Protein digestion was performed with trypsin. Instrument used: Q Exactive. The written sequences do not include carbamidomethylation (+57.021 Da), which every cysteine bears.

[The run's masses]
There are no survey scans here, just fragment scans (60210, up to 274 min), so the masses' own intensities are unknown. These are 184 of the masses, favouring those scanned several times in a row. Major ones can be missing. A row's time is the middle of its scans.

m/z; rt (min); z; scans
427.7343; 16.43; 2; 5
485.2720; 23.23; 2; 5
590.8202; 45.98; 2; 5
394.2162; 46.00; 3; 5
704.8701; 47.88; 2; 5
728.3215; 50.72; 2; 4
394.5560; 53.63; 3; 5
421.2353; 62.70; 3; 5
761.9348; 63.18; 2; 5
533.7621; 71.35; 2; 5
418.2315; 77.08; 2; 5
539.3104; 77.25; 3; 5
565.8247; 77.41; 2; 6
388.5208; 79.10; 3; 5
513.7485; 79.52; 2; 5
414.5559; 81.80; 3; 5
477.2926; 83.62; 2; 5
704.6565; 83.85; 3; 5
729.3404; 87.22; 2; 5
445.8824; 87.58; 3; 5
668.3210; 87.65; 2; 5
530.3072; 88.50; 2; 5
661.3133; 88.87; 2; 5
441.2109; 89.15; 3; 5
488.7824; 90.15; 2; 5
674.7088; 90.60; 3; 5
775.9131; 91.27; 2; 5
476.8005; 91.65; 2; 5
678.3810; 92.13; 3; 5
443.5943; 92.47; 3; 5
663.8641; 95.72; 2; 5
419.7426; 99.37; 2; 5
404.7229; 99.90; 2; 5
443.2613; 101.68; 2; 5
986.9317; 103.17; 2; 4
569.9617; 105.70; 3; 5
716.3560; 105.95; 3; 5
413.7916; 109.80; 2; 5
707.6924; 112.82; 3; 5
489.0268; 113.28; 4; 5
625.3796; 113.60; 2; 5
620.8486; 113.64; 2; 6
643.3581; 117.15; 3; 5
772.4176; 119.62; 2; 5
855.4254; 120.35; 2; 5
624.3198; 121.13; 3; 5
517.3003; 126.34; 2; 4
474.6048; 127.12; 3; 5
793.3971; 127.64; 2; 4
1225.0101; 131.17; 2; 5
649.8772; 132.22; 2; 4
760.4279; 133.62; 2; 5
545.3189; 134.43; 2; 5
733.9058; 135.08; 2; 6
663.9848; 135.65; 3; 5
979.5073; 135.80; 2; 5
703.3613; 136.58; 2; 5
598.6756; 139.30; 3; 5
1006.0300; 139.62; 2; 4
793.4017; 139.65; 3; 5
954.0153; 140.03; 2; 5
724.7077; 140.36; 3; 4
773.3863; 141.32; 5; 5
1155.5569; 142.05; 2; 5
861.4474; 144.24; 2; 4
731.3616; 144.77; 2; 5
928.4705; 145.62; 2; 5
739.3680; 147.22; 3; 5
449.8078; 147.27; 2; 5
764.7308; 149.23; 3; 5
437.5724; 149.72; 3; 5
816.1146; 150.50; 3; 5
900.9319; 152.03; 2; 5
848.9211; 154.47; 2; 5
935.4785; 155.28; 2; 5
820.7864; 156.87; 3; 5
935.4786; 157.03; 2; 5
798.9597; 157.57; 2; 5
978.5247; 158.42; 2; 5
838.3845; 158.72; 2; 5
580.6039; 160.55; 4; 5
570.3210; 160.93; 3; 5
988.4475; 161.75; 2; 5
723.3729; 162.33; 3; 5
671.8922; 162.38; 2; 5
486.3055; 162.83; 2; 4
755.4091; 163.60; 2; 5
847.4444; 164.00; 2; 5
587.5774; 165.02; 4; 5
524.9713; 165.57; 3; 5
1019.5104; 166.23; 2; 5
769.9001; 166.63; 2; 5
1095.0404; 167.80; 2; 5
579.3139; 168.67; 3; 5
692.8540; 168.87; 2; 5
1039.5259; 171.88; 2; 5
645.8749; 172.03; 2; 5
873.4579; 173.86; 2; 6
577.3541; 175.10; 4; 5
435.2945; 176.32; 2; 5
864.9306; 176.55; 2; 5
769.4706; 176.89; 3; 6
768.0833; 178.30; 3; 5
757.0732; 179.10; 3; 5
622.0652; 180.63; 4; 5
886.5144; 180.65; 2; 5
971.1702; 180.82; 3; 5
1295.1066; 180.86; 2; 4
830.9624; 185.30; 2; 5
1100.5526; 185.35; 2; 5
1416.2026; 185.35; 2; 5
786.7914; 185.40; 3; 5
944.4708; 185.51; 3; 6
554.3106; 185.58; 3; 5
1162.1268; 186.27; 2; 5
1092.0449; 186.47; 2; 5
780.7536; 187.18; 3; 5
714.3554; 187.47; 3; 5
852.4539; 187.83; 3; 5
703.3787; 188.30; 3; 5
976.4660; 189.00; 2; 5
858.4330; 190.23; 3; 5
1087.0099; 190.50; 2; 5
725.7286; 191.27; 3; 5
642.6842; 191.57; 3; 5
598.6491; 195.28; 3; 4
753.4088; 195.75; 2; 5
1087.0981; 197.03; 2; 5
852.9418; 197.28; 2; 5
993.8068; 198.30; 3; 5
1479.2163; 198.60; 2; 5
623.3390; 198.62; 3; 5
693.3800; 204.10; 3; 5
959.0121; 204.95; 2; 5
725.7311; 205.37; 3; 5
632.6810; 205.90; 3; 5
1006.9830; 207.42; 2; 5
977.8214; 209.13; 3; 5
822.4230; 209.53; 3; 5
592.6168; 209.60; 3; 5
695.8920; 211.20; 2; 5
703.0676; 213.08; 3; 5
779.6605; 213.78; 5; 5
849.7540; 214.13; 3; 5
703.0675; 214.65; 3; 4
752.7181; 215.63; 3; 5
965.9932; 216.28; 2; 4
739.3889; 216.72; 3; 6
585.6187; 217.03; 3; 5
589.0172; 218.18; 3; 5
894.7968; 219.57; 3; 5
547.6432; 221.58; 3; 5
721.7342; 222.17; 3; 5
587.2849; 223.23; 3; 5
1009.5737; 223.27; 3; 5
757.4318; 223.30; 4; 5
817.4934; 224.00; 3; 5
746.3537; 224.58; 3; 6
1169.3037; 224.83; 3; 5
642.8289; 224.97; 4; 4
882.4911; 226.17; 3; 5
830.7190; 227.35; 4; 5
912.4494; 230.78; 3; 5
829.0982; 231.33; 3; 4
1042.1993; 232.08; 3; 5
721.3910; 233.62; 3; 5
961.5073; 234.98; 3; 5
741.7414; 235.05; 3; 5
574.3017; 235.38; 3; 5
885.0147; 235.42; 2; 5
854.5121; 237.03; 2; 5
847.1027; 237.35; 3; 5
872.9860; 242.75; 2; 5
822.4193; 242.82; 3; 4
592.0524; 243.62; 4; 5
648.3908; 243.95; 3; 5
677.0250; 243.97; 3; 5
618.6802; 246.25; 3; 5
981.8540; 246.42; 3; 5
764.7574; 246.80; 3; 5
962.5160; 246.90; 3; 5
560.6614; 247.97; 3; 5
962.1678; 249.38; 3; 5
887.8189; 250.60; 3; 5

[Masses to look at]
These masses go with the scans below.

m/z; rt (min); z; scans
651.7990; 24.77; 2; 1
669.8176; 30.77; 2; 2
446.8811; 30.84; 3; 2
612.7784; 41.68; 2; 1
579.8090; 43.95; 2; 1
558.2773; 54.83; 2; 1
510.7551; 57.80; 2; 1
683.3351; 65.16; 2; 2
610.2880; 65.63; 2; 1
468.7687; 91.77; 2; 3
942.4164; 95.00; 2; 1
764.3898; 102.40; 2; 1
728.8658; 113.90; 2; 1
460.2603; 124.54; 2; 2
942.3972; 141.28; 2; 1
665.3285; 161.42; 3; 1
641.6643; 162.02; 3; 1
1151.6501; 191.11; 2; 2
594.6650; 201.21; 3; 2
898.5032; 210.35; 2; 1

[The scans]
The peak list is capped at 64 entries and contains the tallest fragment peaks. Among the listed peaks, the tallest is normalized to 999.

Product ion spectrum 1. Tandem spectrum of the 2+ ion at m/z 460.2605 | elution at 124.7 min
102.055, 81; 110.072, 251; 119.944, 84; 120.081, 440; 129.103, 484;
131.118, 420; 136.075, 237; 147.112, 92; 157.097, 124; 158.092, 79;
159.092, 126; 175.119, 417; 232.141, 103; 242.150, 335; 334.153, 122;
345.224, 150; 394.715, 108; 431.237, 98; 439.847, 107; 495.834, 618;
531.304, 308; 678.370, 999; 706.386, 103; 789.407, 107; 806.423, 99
Matched peaks: 120.081 F immonium, 158.092 y1-17, 159.092 W immonium, 175.119 y1, 232.141 y2, 242.150 b2, 334.153 internal FW, 345.224 y3, 531.304 y4, 678.370 y5, 789.407 y6-17, 806.423 y6
Sequences that fit:
1. LQFWLGR [toss-up, 50%]
2. LQFWIGR [toss-up, 50%]

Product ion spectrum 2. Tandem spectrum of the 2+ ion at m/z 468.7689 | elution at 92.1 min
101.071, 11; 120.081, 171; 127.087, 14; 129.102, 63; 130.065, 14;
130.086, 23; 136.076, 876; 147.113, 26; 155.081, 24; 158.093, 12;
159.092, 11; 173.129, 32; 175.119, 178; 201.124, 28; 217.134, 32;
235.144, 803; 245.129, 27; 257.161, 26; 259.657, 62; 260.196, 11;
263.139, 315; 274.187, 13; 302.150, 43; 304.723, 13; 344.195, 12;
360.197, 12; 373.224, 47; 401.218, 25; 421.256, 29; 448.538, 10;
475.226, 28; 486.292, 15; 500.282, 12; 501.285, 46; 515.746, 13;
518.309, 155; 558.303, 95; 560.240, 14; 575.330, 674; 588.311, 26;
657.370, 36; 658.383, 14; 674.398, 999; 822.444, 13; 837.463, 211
Matched peaks: 120.081 F immonium, 127.087 internal GP-28, 136.076 Y immonium, 155.081 internal GP, 158.093 y1-17, 175.119 y1, 235.144 a2, 245.129 b2-18, 257.161 y2-17, 259.657 y4(2+), 263.139 b2, 274.187 y2, 302.150 internal GPF, 344.195 b3-18, 401.218 b4-18, 421.256 y3, 501.285 y4-17, 518.309 y4, 558.303 y5-17, 575.330 y5, 657.370 y6-17, 674.398 y6, 837.463 y7
Sequences that fit:
1. VYVGPFVR [near certain, 99%]

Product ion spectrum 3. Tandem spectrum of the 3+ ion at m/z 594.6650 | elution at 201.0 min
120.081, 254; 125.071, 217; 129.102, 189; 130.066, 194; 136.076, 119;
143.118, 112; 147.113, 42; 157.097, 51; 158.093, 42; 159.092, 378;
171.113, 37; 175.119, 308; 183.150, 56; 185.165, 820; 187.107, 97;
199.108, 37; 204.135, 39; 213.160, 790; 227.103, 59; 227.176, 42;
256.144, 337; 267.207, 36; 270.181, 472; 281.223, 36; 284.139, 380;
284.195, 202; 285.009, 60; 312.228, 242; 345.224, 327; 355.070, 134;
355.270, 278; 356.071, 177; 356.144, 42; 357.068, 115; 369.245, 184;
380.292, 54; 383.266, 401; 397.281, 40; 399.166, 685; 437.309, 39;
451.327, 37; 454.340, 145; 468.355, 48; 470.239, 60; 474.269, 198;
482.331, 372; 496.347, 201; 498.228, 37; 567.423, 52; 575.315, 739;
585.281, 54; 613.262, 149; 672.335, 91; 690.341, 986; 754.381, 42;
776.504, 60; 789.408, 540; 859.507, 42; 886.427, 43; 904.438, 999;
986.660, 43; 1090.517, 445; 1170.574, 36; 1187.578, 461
Matched peaks: 143.118 internal LG-28, 158.093 y1-17, 159.092 W immonium, 171.113 internal LG, 175.119 y1, 185.165 a2, 213.160 b2, 256.144 internal PW-28, 270.181 internal VLG, 284.139 internal PW, 284.195 internal LGI, 312.228 b3, 345.224 y3, 383.266 internal VLGI, 399.166 internal PWD, 454.340 a5, 474.269 y4, 482.331 b5, 575.315 y5, 585.281 y10-18(2+), 613.262 internal PWDVD, 672.335 y6-18, 690.341 y6, 789.408 y7, 886.427 y8-18, 904.438 y8, 1090.517 y9, 1187.578 y10
Sequences that fit:
1. LVVLGIPWDVDTEGLR [near certain, 99%]

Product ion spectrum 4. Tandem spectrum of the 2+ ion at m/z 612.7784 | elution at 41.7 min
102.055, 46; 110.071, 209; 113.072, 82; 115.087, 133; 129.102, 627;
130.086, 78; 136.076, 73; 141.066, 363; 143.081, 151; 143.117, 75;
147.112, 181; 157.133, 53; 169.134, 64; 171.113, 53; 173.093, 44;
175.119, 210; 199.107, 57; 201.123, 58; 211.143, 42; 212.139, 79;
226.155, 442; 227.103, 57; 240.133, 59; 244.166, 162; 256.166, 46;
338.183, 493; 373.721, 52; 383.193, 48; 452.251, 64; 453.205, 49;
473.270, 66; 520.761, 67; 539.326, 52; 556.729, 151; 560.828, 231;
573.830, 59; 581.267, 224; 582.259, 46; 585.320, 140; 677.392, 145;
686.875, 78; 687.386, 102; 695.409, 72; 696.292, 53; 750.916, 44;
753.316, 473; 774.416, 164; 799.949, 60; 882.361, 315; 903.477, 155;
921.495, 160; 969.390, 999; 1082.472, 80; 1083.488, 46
Matched peaks: 102.055 E immonium, 115.087 a2, 136.076 Y immonium, 143.081 b2, 175.119 y1, 201.123 internal IS, 256.166 b3, 338.183 y2, 453.205 y3, 581.267 y4, 696.292 y5, 753.316 y6, 882.361 y7, 969.390 y8, 1082.472 y9
Sequences that fit:
1. AAISEGDQDYR [near certain, 99%]

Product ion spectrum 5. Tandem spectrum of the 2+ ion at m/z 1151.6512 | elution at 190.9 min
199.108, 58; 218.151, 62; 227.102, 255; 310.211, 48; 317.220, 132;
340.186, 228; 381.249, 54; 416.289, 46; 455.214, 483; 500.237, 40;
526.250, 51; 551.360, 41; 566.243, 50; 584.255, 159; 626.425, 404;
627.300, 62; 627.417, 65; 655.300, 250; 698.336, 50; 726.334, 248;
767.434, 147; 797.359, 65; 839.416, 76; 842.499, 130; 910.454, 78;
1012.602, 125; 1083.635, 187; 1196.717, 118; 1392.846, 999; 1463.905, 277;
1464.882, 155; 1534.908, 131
Matched peaks: 199.108 internal PE-28, 218.151 y2, 227.102 internal PE, 310.211 internal PVL, 317.220 y3, 340.186 internal PEL, 381.249 internal APVL, 416.289 y4, 455.214 internal PELD, 584.255 internal PELDE, 626.425 y6, 839.416 b8, 842.499 y8, 910.454 b9, 1012.602 y10, 1083.635 y11, 1196.717 y12, 1392.846 y14, 1463.905 y15, 1534.908 y16
Sequences that fit:
1. LAPELDEAAPVLAGLSEPIVVAK [near certain, 98%]

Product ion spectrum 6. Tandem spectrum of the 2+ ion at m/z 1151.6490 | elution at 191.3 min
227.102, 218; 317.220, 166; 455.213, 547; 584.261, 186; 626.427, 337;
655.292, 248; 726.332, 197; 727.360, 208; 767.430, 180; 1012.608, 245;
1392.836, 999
The same precursor as scan 5 and at about the same time. Shared peaks include that scan's y3, y6, y10 and y14.
Matched peaks: 227.102 internal PE, 317.220 y3, 455.213 internal PELD, 626.427 y6, 655.292 internal PELDEA, 1012.608 y10, 1392.836 y14
Sequences that fit:
1. LAPELDEAAPVLAGLSEPIVVAK [toss-up, 60%]

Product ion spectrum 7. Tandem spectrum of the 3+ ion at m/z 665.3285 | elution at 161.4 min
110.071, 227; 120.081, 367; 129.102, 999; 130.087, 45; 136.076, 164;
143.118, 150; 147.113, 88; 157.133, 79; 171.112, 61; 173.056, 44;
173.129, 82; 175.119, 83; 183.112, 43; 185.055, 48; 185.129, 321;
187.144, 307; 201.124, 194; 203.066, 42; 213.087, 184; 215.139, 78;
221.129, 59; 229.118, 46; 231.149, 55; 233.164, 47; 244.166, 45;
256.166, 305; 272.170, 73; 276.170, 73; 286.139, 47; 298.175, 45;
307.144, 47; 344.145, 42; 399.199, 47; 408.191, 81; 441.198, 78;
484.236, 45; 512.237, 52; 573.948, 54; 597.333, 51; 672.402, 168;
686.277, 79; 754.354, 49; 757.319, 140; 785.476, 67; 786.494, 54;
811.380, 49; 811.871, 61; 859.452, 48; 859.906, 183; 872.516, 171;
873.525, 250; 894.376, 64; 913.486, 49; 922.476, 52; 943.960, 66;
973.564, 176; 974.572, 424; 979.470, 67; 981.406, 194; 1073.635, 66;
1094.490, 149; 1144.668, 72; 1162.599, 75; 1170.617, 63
Matched peaks: 110.071 H immonium, 120.081 F immonium, 129.102 y1-18, 130.087 y1-17, 136.076 Y immonium, 147.113 y1, 276.170 b2, 307.144 y2, 344.145 internal DID, 408.191 y3, 441.198 internal PDID, 512.237 internal PDIDA, 686.277 y5, 757.319 y6, 811.380 y14(2+), 859.906 y15(2+), 894.376 y7, 981.406 y8, 1094.490 y9
Sequences that fit:
1. KFPDIDALISHAYDTCK [near certain, 99%]

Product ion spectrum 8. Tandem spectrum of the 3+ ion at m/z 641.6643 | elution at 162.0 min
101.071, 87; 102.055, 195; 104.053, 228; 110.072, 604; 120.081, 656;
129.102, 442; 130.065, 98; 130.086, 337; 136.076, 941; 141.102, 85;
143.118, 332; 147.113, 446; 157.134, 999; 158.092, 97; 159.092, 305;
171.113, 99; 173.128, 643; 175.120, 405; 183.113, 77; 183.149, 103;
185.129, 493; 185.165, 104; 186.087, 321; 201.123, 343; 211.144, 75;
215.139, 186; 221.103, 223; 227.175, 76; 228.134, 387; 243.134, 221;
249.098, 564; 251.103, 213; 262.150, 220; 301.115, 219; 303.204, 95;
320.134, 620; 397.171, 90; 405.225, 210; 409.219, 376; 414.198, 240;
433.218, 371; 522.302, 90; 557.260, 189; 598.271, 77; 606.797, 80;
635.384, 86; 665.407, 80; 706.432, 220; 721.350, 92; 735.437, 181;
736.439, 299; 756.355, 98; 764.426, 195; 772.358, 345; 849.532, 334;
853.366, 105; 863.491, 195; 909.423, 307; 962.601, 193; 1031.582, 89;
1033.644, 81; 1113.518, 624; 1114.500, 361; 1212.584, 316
Matched peaks: 110.072 H immonium, 120.081 F immonium, 136.076 Y immonium, 157.134 a2, 158.092 y1-17, 175.120 y1, 185.129 b2, 301.115 internal NAD, 409.219 y3, 414.198 internal LNAD, 557.260 y9(2+), 598.271 y10-17(2+), 606.797 y10(2+), 756.355 y13(2+), 772.358 y6, 909.423 y7, 1113.518 y9, 1212.584 y10
Sequences that fit:
1. ALLNADLVGFHTFDYAR [near certain, 99%]

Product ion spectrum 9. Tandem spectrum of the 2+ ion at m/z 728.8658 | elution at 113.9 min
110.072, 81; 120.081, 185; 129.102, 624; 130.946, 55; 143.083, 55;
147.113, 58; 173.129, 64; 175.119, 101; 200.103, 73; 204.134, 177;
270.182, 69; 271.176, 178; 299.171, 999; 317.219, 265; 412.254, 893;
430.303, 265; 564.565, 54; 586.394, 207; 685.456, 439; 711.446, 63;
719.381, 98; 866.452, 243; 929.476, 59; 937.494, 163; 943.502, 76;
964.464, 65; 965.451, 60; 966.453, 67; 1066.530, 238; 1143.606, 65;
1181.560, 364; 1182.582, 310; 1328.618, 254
Matched peaks: 120.081 F immonium, 175.119 y1, 719.381 y6, 866.452 y7, 937.494 y8, 1066.530 y9, 1181.560 y10, 1328.618 y11
Sequences that fit:
1. KFDEAFTMALQR [near certain, 99%]

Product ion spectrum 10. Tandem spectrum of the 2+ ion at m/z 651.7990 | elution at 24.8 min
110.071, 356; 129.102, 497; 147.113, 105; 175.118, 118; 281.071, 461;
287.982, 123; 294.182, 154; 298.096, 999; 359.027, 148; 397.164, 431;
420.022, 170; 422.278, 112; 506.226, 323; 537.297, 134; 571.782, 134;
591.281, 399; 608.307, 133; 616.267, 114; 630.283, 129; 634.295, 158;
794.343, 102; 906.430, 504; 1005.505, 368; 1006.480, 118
Matched peaks: 110.071 H immonium, 129.102 y1-18, 147.113 y1, 298.096 b2, 397.164 b3, 571.782 y10(2+), 630.283 y6, 906.430 y8, 1005.505 y9
Sequences that fit:
1. CHVLYSHDGSK [near certain, 99%]

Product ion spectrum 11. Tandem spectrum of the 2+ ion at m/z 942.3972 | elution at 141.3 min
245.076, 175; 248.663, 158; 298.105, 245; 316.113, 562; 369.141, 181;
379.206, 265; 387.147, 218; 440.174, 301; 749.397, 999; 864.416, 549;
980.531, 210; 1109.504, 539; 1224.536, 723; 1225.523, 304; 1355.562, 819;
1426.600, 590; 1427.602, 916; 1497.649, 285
Matched peaks: 245.076 b2, 298.105 b3-18, 316.113 b3, 369.141 b4-18, 379.206 y3, 387.147 b4, 440.174 b5-18, 749.397 y7, 864.416 y8, 1109.504 y10, 1224.536 y11, 1355.562 y12, 1426.600 y13, 1427.602 y13 M+1, 1497.649 y14
Sequences that fit:
1. EDAAAAMDNMDGAELFGR [near certain, 99%]

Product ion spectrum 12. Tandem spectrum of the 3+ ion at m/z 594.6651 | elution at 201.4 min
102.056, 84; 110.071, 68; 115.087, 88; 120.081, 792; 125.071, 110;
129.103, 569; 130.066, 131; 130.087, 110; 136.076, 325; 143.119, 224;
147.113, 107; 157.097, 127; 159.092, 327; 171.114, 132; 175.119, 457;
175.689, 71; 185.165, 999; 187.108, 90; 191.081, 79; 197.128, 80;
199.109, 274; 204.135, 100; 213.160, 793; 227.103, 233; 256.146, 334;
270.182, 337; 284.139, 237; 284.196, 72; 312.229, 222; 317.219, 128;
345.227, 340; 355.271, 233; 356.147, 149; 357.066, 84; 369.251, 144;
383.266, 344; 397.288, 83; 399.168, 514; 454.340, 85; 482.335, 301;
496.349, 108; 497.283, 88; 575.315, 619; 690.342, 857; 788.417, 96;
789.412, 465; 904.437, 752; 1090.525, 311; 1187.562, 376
The same precursor as scan 3 and at about the same time. The peaks in common include that scan's y1, y3, y5, y6, y7, y8, y9 and y10.
Matched peaks: 102.056 E immonium, 143.119 internal LG-28, 159.092 W immonium, 171.114 internal LG, 175.119 y1, 185.165 a2, 213.160 b2, 256.146 internal PW-28, 270.182 internal VLG, 284.139 internal PW, 284.196 internal LGI, 312.229 b3, 345.227 y3, 369.251 internal VVLG, 383.266 internal VLGI, 399.168 internal PWD, 454.340 a5, 482.335 b5, 575.315 y5, 690.342 y6, 789.412 y7, 904.437 y8, 1090.525 y9, 1187.562 y10
Sequences that fit:
1. LVVLGIPWDVDTEGLR [near certain, 99%]

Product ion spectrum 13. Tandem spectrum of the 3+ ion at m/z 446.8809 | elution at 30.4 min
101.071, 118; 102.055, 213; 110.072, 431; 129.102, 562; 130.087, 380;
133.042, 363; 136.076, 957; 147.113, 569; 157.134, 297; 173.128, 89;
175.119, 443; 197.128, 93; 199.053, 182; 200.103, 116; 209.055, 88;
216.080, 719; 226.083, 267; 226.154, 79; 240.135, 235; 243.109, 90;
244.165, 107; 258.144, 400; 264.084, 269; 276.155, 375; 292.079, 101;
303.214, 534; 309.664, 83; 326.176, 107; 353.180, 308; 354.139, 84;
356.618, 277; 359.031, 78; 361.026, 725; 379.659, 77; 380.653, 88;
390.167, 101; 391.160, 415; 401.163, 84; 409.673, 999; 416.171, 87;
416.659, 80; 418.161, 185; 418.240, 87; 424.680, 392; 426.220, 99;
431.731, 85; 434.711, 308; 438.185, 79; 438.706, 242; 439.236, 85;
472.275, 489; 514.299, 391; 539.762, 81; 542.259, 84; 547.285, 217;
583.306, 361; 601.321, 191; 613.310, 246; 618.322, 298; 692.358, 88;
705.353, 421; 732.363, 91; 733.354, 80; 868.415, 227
Matched peaks: 101.071 Q immonium, 102.055 a1, 136.076 Y immonium, 175.119 y1, 226.083 b2-18, 303.214 y2, 309.664 y5(2+), 353.180 y6(2+), 354.139 b3-18, 418.240 y3, 434.711 y7(2+), 539.762 y9-17(2+), 547.285 y4, 618.322 y5, 705.353 y6, 868.415 y7
Sequences that fit:
1. ENQVYSAEDKR [near certain, 99%]

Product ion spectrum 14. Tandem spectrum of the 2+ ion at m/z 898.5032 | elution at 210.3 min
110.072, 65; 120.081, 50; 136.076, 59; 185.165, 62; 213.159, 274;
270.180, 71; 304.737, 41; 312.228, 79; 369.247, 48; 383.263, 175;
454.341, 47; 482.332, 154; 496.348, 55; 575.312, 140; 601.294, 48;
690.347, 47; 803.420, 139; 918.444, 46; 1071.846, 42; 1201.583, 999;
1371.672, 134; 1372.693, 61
Matched peaks: no assignments
Sequences that fit: unassigned

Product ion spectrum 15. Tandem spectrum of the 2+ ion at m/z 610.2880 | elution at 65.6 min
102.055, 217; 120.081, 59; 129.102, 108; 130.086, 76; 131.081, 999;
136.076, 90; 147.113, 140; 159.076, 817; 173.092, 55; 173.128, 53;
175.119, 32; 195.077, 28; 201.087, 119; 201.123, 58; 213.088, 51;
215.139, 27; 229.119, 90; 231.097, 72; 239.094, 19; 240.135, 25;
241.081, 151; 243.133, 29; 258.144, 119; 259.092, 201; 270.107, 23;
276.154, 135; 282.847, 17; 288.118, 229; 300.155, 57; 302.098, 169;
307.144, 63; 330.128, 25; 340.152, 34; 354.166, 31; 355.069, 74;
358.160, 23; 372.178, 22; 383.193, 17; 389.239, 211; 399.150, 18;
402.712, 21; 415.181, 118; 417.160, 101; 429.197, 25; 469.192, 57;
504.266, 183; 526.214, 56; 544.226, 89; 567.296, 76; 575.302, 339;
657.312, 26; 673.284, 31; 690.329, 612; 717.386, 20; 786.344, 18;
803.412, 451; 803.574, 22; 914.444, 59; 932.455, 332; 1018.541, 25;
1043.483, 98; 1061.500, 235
Matched peaks: 102.055 E immonium, 129.102 y1-18, 130.086 y1-17, 131.081 a2, 147.113 y1, 159.076 b2, 173.092 internal AE-28, 201.087 internal AE, 201.123 internal LD-28, 215.139 internal EL-28, 229.119 internal LD, 231.097 internal EE-28, 241.081 internal EE-18, 243.133 internal EL, 258.144 y2-18, 259.092 internal EE, 270.107 b3-18, 276.154 y2, 288.118 b3, 300.155 internal LDA, 302.098 internal DAD, 330.128 internal AEE, 340.152 internal ELD-18, 354.166 internal EEL-18, 358.160 internal ELD, 372.178 internal EEL, 389.239 y3, 399.150 b4-18, 415.181 internal LDAD, 417.160 b4, 429.197 internal ELDA, 504.266 y4, 575.302 y5, 690.329 y6, 803.412 y7, 914.444 y8-18, 932.455 y8, 1043.483 y9-18, 1061.500 y9
Sequences that fit:
1. SAEELDADLEK [near certain, 99%]

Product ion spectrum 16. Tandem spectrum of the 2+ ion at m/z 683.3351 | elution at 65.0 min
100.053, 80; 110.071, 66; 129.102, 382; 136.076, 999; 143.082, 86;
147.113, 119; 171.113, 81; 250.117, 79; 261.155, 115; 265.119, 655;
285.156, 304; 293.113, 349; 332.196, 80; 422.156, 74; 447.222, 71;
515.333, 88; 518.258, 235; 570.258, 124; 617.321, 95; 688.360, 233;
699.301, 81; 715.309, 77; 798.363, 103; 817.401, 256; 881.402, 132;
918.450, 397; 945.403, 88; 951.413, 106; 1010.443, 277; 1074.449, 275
Matched peaks: 129.102 y1-18, 136.076 Y immonium, 147.113 y1, 171.113 b2, 261.155 y2, 265.119 internal YT, 285.156 b3, 332.196 y3, 447.222 y4, 518.258 y5, 617.321 y6, 688.360 y7, 817.401 y8, 918.450 y9
Sequences that fit:
1. LGNYTEAVADANK [near certain, 99%]

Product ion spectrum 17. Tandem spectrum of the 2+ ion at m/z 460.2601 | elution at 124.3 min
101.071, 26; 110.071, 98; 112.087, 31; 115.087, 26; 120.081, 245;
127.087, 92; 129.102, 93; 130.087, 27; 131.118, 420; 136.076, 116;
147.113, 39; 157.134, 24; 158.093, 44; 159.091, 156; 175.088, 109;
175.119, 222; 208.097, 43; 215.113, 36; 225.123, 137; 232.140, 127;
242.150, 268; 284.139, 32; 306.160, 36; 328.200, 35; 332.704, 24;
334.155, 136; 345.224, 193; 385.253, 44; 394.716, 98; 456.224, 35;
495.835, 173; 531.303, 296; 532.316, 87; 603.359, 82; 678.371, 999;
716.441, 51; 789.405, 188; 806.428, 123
Matched peaks: 101.071 Q immonium, 112.087 R-17 immonium, 120.081 F immonium, 158.093 y1-17, 159.091 W immonium, 175.119 y1, 215.113 y2-17, 225.123 b2-17, 232.140 y2, 242.150 b2, 306.160 internal FW-28, 328.200 y3-17, 334.155 internal FW, 345.224 y3, 531.303 y4, 678.371 y5, 789.405 y6-17, 806.428 y6
Sequences that fit:
1. LQFWLGR [toss-up, 50%]
2. LQFWIGR [toss-up, 50%]

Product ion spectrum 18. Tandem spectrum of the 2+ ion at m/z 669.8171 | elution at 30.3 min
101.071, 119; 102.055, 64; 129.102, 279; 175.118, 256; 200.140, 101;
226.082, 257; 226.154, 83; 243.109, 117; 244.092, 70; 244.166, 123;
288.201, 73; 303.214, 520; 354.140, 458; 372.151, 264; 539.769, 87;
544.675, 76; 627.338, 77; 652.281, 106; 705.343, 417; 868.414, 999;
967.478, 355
The same neutral mass as scan 13, in a different charge state and at about the same time. The peaks in common include scan 13's y1, y2, y6 and y7.
Matched peaks: 101.071 Q immonium, 102.055 a1, 175.118 y1, 226.082 b2-18, 243.109 internal NQ, 244.092 b2, 303.214 y2, 354.140 b3-18, 372.151 b3, 705.343 y6, 868.414 y7, 967.478 y8
Sequences that fit:
1. ENQVYSAEDKR [near certain, 99%]

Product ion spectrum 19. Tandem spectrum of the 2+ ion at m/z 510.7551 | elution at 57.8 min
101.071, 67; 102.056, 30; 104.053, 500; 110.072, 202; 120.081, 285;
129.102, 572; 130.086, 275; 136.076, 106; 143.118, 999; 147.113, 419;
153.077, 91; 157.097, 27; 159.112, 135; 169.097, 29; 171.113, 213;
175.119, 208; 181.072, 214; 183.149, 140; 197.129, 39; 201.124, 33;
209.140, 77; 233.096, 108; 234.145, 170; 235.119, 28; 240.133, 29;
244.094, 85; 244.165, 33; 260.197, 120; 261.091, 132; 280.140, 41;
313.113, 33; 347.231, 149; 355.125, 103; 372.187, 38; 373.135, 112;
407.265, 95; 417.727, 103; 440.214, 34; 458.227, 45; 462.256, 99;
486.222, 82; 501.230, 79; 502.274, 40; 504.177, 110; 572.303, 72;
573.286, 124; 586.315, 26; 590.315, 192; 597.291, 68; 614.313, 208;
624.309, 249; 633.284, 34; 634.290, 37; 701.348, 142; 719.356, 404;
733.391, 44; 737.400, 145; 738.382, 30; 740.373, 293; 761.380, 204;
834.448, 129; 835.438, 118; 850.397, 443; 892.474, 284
Matched peaks: 101.071 Q immonium, 102.056 E immonium, 104.053 M immonium, 129.102 y1-18, 130.086 y1-17, 143.118 a2, 147.113 y1, 171.113 b2, 201.124 internal LS, 233.096 internal ME-28, 234.145 y2, 244.094 internal QD, 261.091 internal ME, 347.231 y3, 355.125 internal EQD-18, 373.135 internal EQD, 462.256 y4, 486.222 internal EQDL, 504.177 internal MEQD, 572.303 y5-18, 573.286 y5-17, 590.315 y5, 701.348 y6-18, 719.356 y6, 850.397 y7
Sequences that fit:
1. GLMEQDLSK [near certain, 99%]

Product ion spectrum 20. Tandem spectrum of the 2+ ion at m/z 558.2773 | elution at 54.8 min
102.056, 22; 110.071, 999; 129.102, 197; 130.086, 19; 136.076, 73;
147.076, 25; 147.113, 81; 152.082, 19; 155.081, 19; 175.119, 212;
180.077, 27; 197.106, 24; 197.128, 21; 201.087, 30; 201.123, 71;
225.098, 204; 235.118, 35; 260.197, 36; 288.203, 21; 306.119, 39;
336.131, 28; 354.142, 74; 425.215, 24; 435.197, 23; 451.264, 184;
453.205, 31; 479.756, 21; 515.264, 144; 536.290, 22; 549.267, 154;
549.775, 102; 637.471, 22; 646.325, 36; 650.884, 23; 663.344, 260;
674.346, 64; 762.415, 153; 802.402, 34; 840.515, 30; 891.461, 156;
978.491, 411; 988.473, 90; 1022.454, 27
Matched peaks: 102.056 E immonium, 110.071 H immonium, 136.076 Y immonium, 175.119 y1, 197.106 a2, 197.128 internal VP, 225.098 b2, 336.131 b3-18, 354.142 b3, 425.215 a4, 435.197 b4-18, 451.264 y3, 453.205 b4, 549.267 p-18(2+), 646.325 y5-17, 663.344 y5, 762.415 y6, 891.461 y7, 978.491 y8
Sequences that fit:
1. HSEVPDIYR [near certain, 98%]

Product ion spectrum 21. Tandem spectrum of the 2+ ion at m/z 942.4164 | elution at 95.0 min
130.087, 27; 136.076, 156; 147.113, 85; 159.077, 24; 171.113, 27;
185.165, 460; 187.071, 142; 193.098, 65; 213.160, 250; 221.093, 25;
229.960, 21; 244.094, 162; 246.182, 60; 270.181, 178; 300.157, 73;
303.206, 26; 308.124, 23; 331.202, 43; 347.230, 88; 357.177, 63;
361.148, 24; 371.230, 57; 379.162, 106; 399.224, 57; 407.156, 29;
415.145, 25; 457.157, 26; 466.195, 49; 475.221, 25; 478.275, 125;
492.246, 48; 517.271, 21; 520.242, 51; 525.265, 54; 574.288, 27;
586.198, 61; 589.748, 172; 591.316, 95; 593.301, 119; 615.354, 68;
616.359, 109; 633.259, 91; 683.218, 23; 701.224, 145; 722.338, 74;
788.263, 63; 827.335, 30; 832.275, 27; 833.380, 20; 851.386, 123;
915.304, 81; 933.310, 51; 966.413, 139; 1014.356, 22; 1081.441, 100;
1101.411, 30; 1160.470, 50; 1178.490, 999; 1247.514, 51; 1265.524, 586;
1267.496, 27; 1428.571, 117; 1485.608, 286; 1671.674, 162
Matched peaks: 130.087 y1-17, 136.076 Y immonium, 147.113 y1, 159.077 internal GE-28, 171.113 internal LG, 185.165 a2, 187.071 internal GE, 193.098 internal GY-28, 213.160 b2, 221.093 internal GY, 244.094 internal GEG, 246.182 y2, 270.181 b3, 300.157 internal LGE, 308.124 internal GYS, 347.230 y3, 357.177 internal LGEG, 371.230 a4, 399.224 b4, 407.156 internal GEGY, 415.145 internal SPDD, 457.157 internal PDDE, 478.275 y4, 586.198 internal PDDEE, 589.748 y10(2+), 593.301 y5, 633.259 y11(2+), 701.224 internal PDDEED, 722.338 y6, 827.335 y15-18(2+), 833.380 y7-18, 851.386 y7, 966.413 y8, 1081.441 y9, 1160.470 y10-18, 1178.490 y10, 1247.514 y11-18, 1265.524 y11, 1428.571 y12, 1485.608 y13, 1671.674 y15
Sequences that fit:
1. VLGEGYSPDDEEDMTVK [near certain, 99%]

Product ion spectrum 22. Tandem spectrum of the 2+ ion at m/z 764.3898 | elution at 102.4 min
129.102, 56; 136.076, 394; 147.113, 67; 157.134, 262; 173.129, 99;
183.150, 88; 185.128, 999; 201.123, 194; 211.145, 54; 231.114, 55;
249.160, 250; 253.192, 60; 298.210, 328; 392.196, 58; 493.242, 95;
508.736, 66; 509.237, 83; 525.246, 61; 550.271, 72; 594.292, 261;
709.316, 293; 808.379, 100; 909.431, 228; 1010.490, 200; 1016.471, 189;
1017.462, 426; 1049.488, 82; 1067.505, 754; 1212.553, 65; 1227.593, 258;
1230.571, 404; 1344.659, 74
Matched peaks: 129.102 y1-18, 136.076 Y immonium, 147.113 y1, 157.134 a2, 173.129 internal TV-28, 185.128 b2, 201.123 internal TV, 298.210 b3, 392.196 y3, 493.242 y4, 525.246 y10-18(2+), 594.292 y5, 709.316 y6, 808.379 y7, 909.431 y8, 1010.490 y9, 1049.488 y10-18, 1067.505 y10, 1212.553 y11-18, 1230.571 y11
Sequences that fit:
1. IALYGTTVDTTNMK [near certain, 99%]

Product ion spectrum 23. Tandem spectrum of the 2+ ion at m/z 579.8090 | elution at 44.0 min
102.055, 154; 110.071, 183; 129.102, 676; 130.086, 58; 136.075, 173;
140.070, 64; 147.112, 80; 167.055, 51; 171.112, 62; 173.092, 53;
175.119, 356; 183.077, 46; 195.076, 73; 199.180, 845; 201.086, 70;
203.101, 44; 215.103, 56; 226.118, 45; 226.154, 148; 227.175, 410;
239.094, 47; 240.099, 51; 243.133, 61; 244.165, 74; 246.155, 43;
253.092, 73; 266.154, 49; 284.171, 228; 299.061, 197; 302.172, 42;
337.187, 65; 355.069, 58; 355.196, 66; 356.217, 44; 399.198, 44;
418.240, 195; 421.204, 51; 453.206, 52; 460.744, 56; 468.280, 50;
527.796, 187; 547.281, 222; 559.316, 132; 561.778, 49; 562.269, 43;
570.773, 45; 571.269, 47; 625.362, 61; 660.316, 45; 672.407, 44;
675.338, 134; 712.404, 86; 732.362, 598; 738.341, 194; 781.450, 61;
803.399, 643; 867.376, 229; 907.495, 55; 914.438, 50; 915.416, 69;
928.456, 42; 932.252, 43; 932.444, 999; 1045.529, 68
Matched peaks: 102.055 E immonium, 173.092 internal AT, 175.119 y1, 183.077 internal EA-18, 199.180 a2, 201.086 internal EA, 227.175 b2, 243.133 internal LE, 246.155 y2, 356.217 b3, 418.240 y4, 547.281 y5, 675.338 y6, 732.362 y7, 803.399 y8, 914.438 y9-18, 915.416 y9-17, 932.444 y9, 1045.529 y10
Sequences that fit:
1. LLEAGQEATAR [near certain, 99%]

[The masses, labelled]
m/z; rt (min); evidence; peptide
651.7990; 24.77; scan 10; CHVLYSHDGSK
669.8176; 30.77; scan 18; ENQVYSAEDKR
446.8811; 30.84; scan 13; ENQVYSAEDKR
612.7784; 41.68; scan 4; AAISEGDQDYR
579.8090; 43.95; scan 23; LLEAGQEATAR
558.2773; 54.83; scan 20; HSEVPDIYR
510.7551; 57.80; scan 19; GLMEQDLSK
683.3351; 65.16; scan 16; LGNYTEAVADANK
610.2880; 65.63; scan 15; SAEELDADLEK
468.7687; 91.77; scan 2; VYVGPFVR
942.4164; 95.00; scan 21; VLGEGYSPDDEEDMTVK
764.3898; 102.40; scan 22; IALYGTTVDTTNMK
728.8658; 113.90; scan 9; KFDEAFTMALQR
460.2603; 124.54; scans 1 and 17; LQFWLGR (I or L uncertain)
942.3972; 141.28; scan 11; EDAAAAMDNMDGAELFGR
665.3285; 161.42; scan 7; KFPDIDALISHAYDTCK
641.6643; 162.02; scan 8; ALLNADLVGFHTFDYAR
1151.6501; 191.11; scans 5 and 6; LAPELDEAAPVLAGLSEPIVVAK
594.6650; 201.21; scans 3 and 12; LVVLGIPWDVDTEGLR
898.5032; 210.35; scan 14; not assigned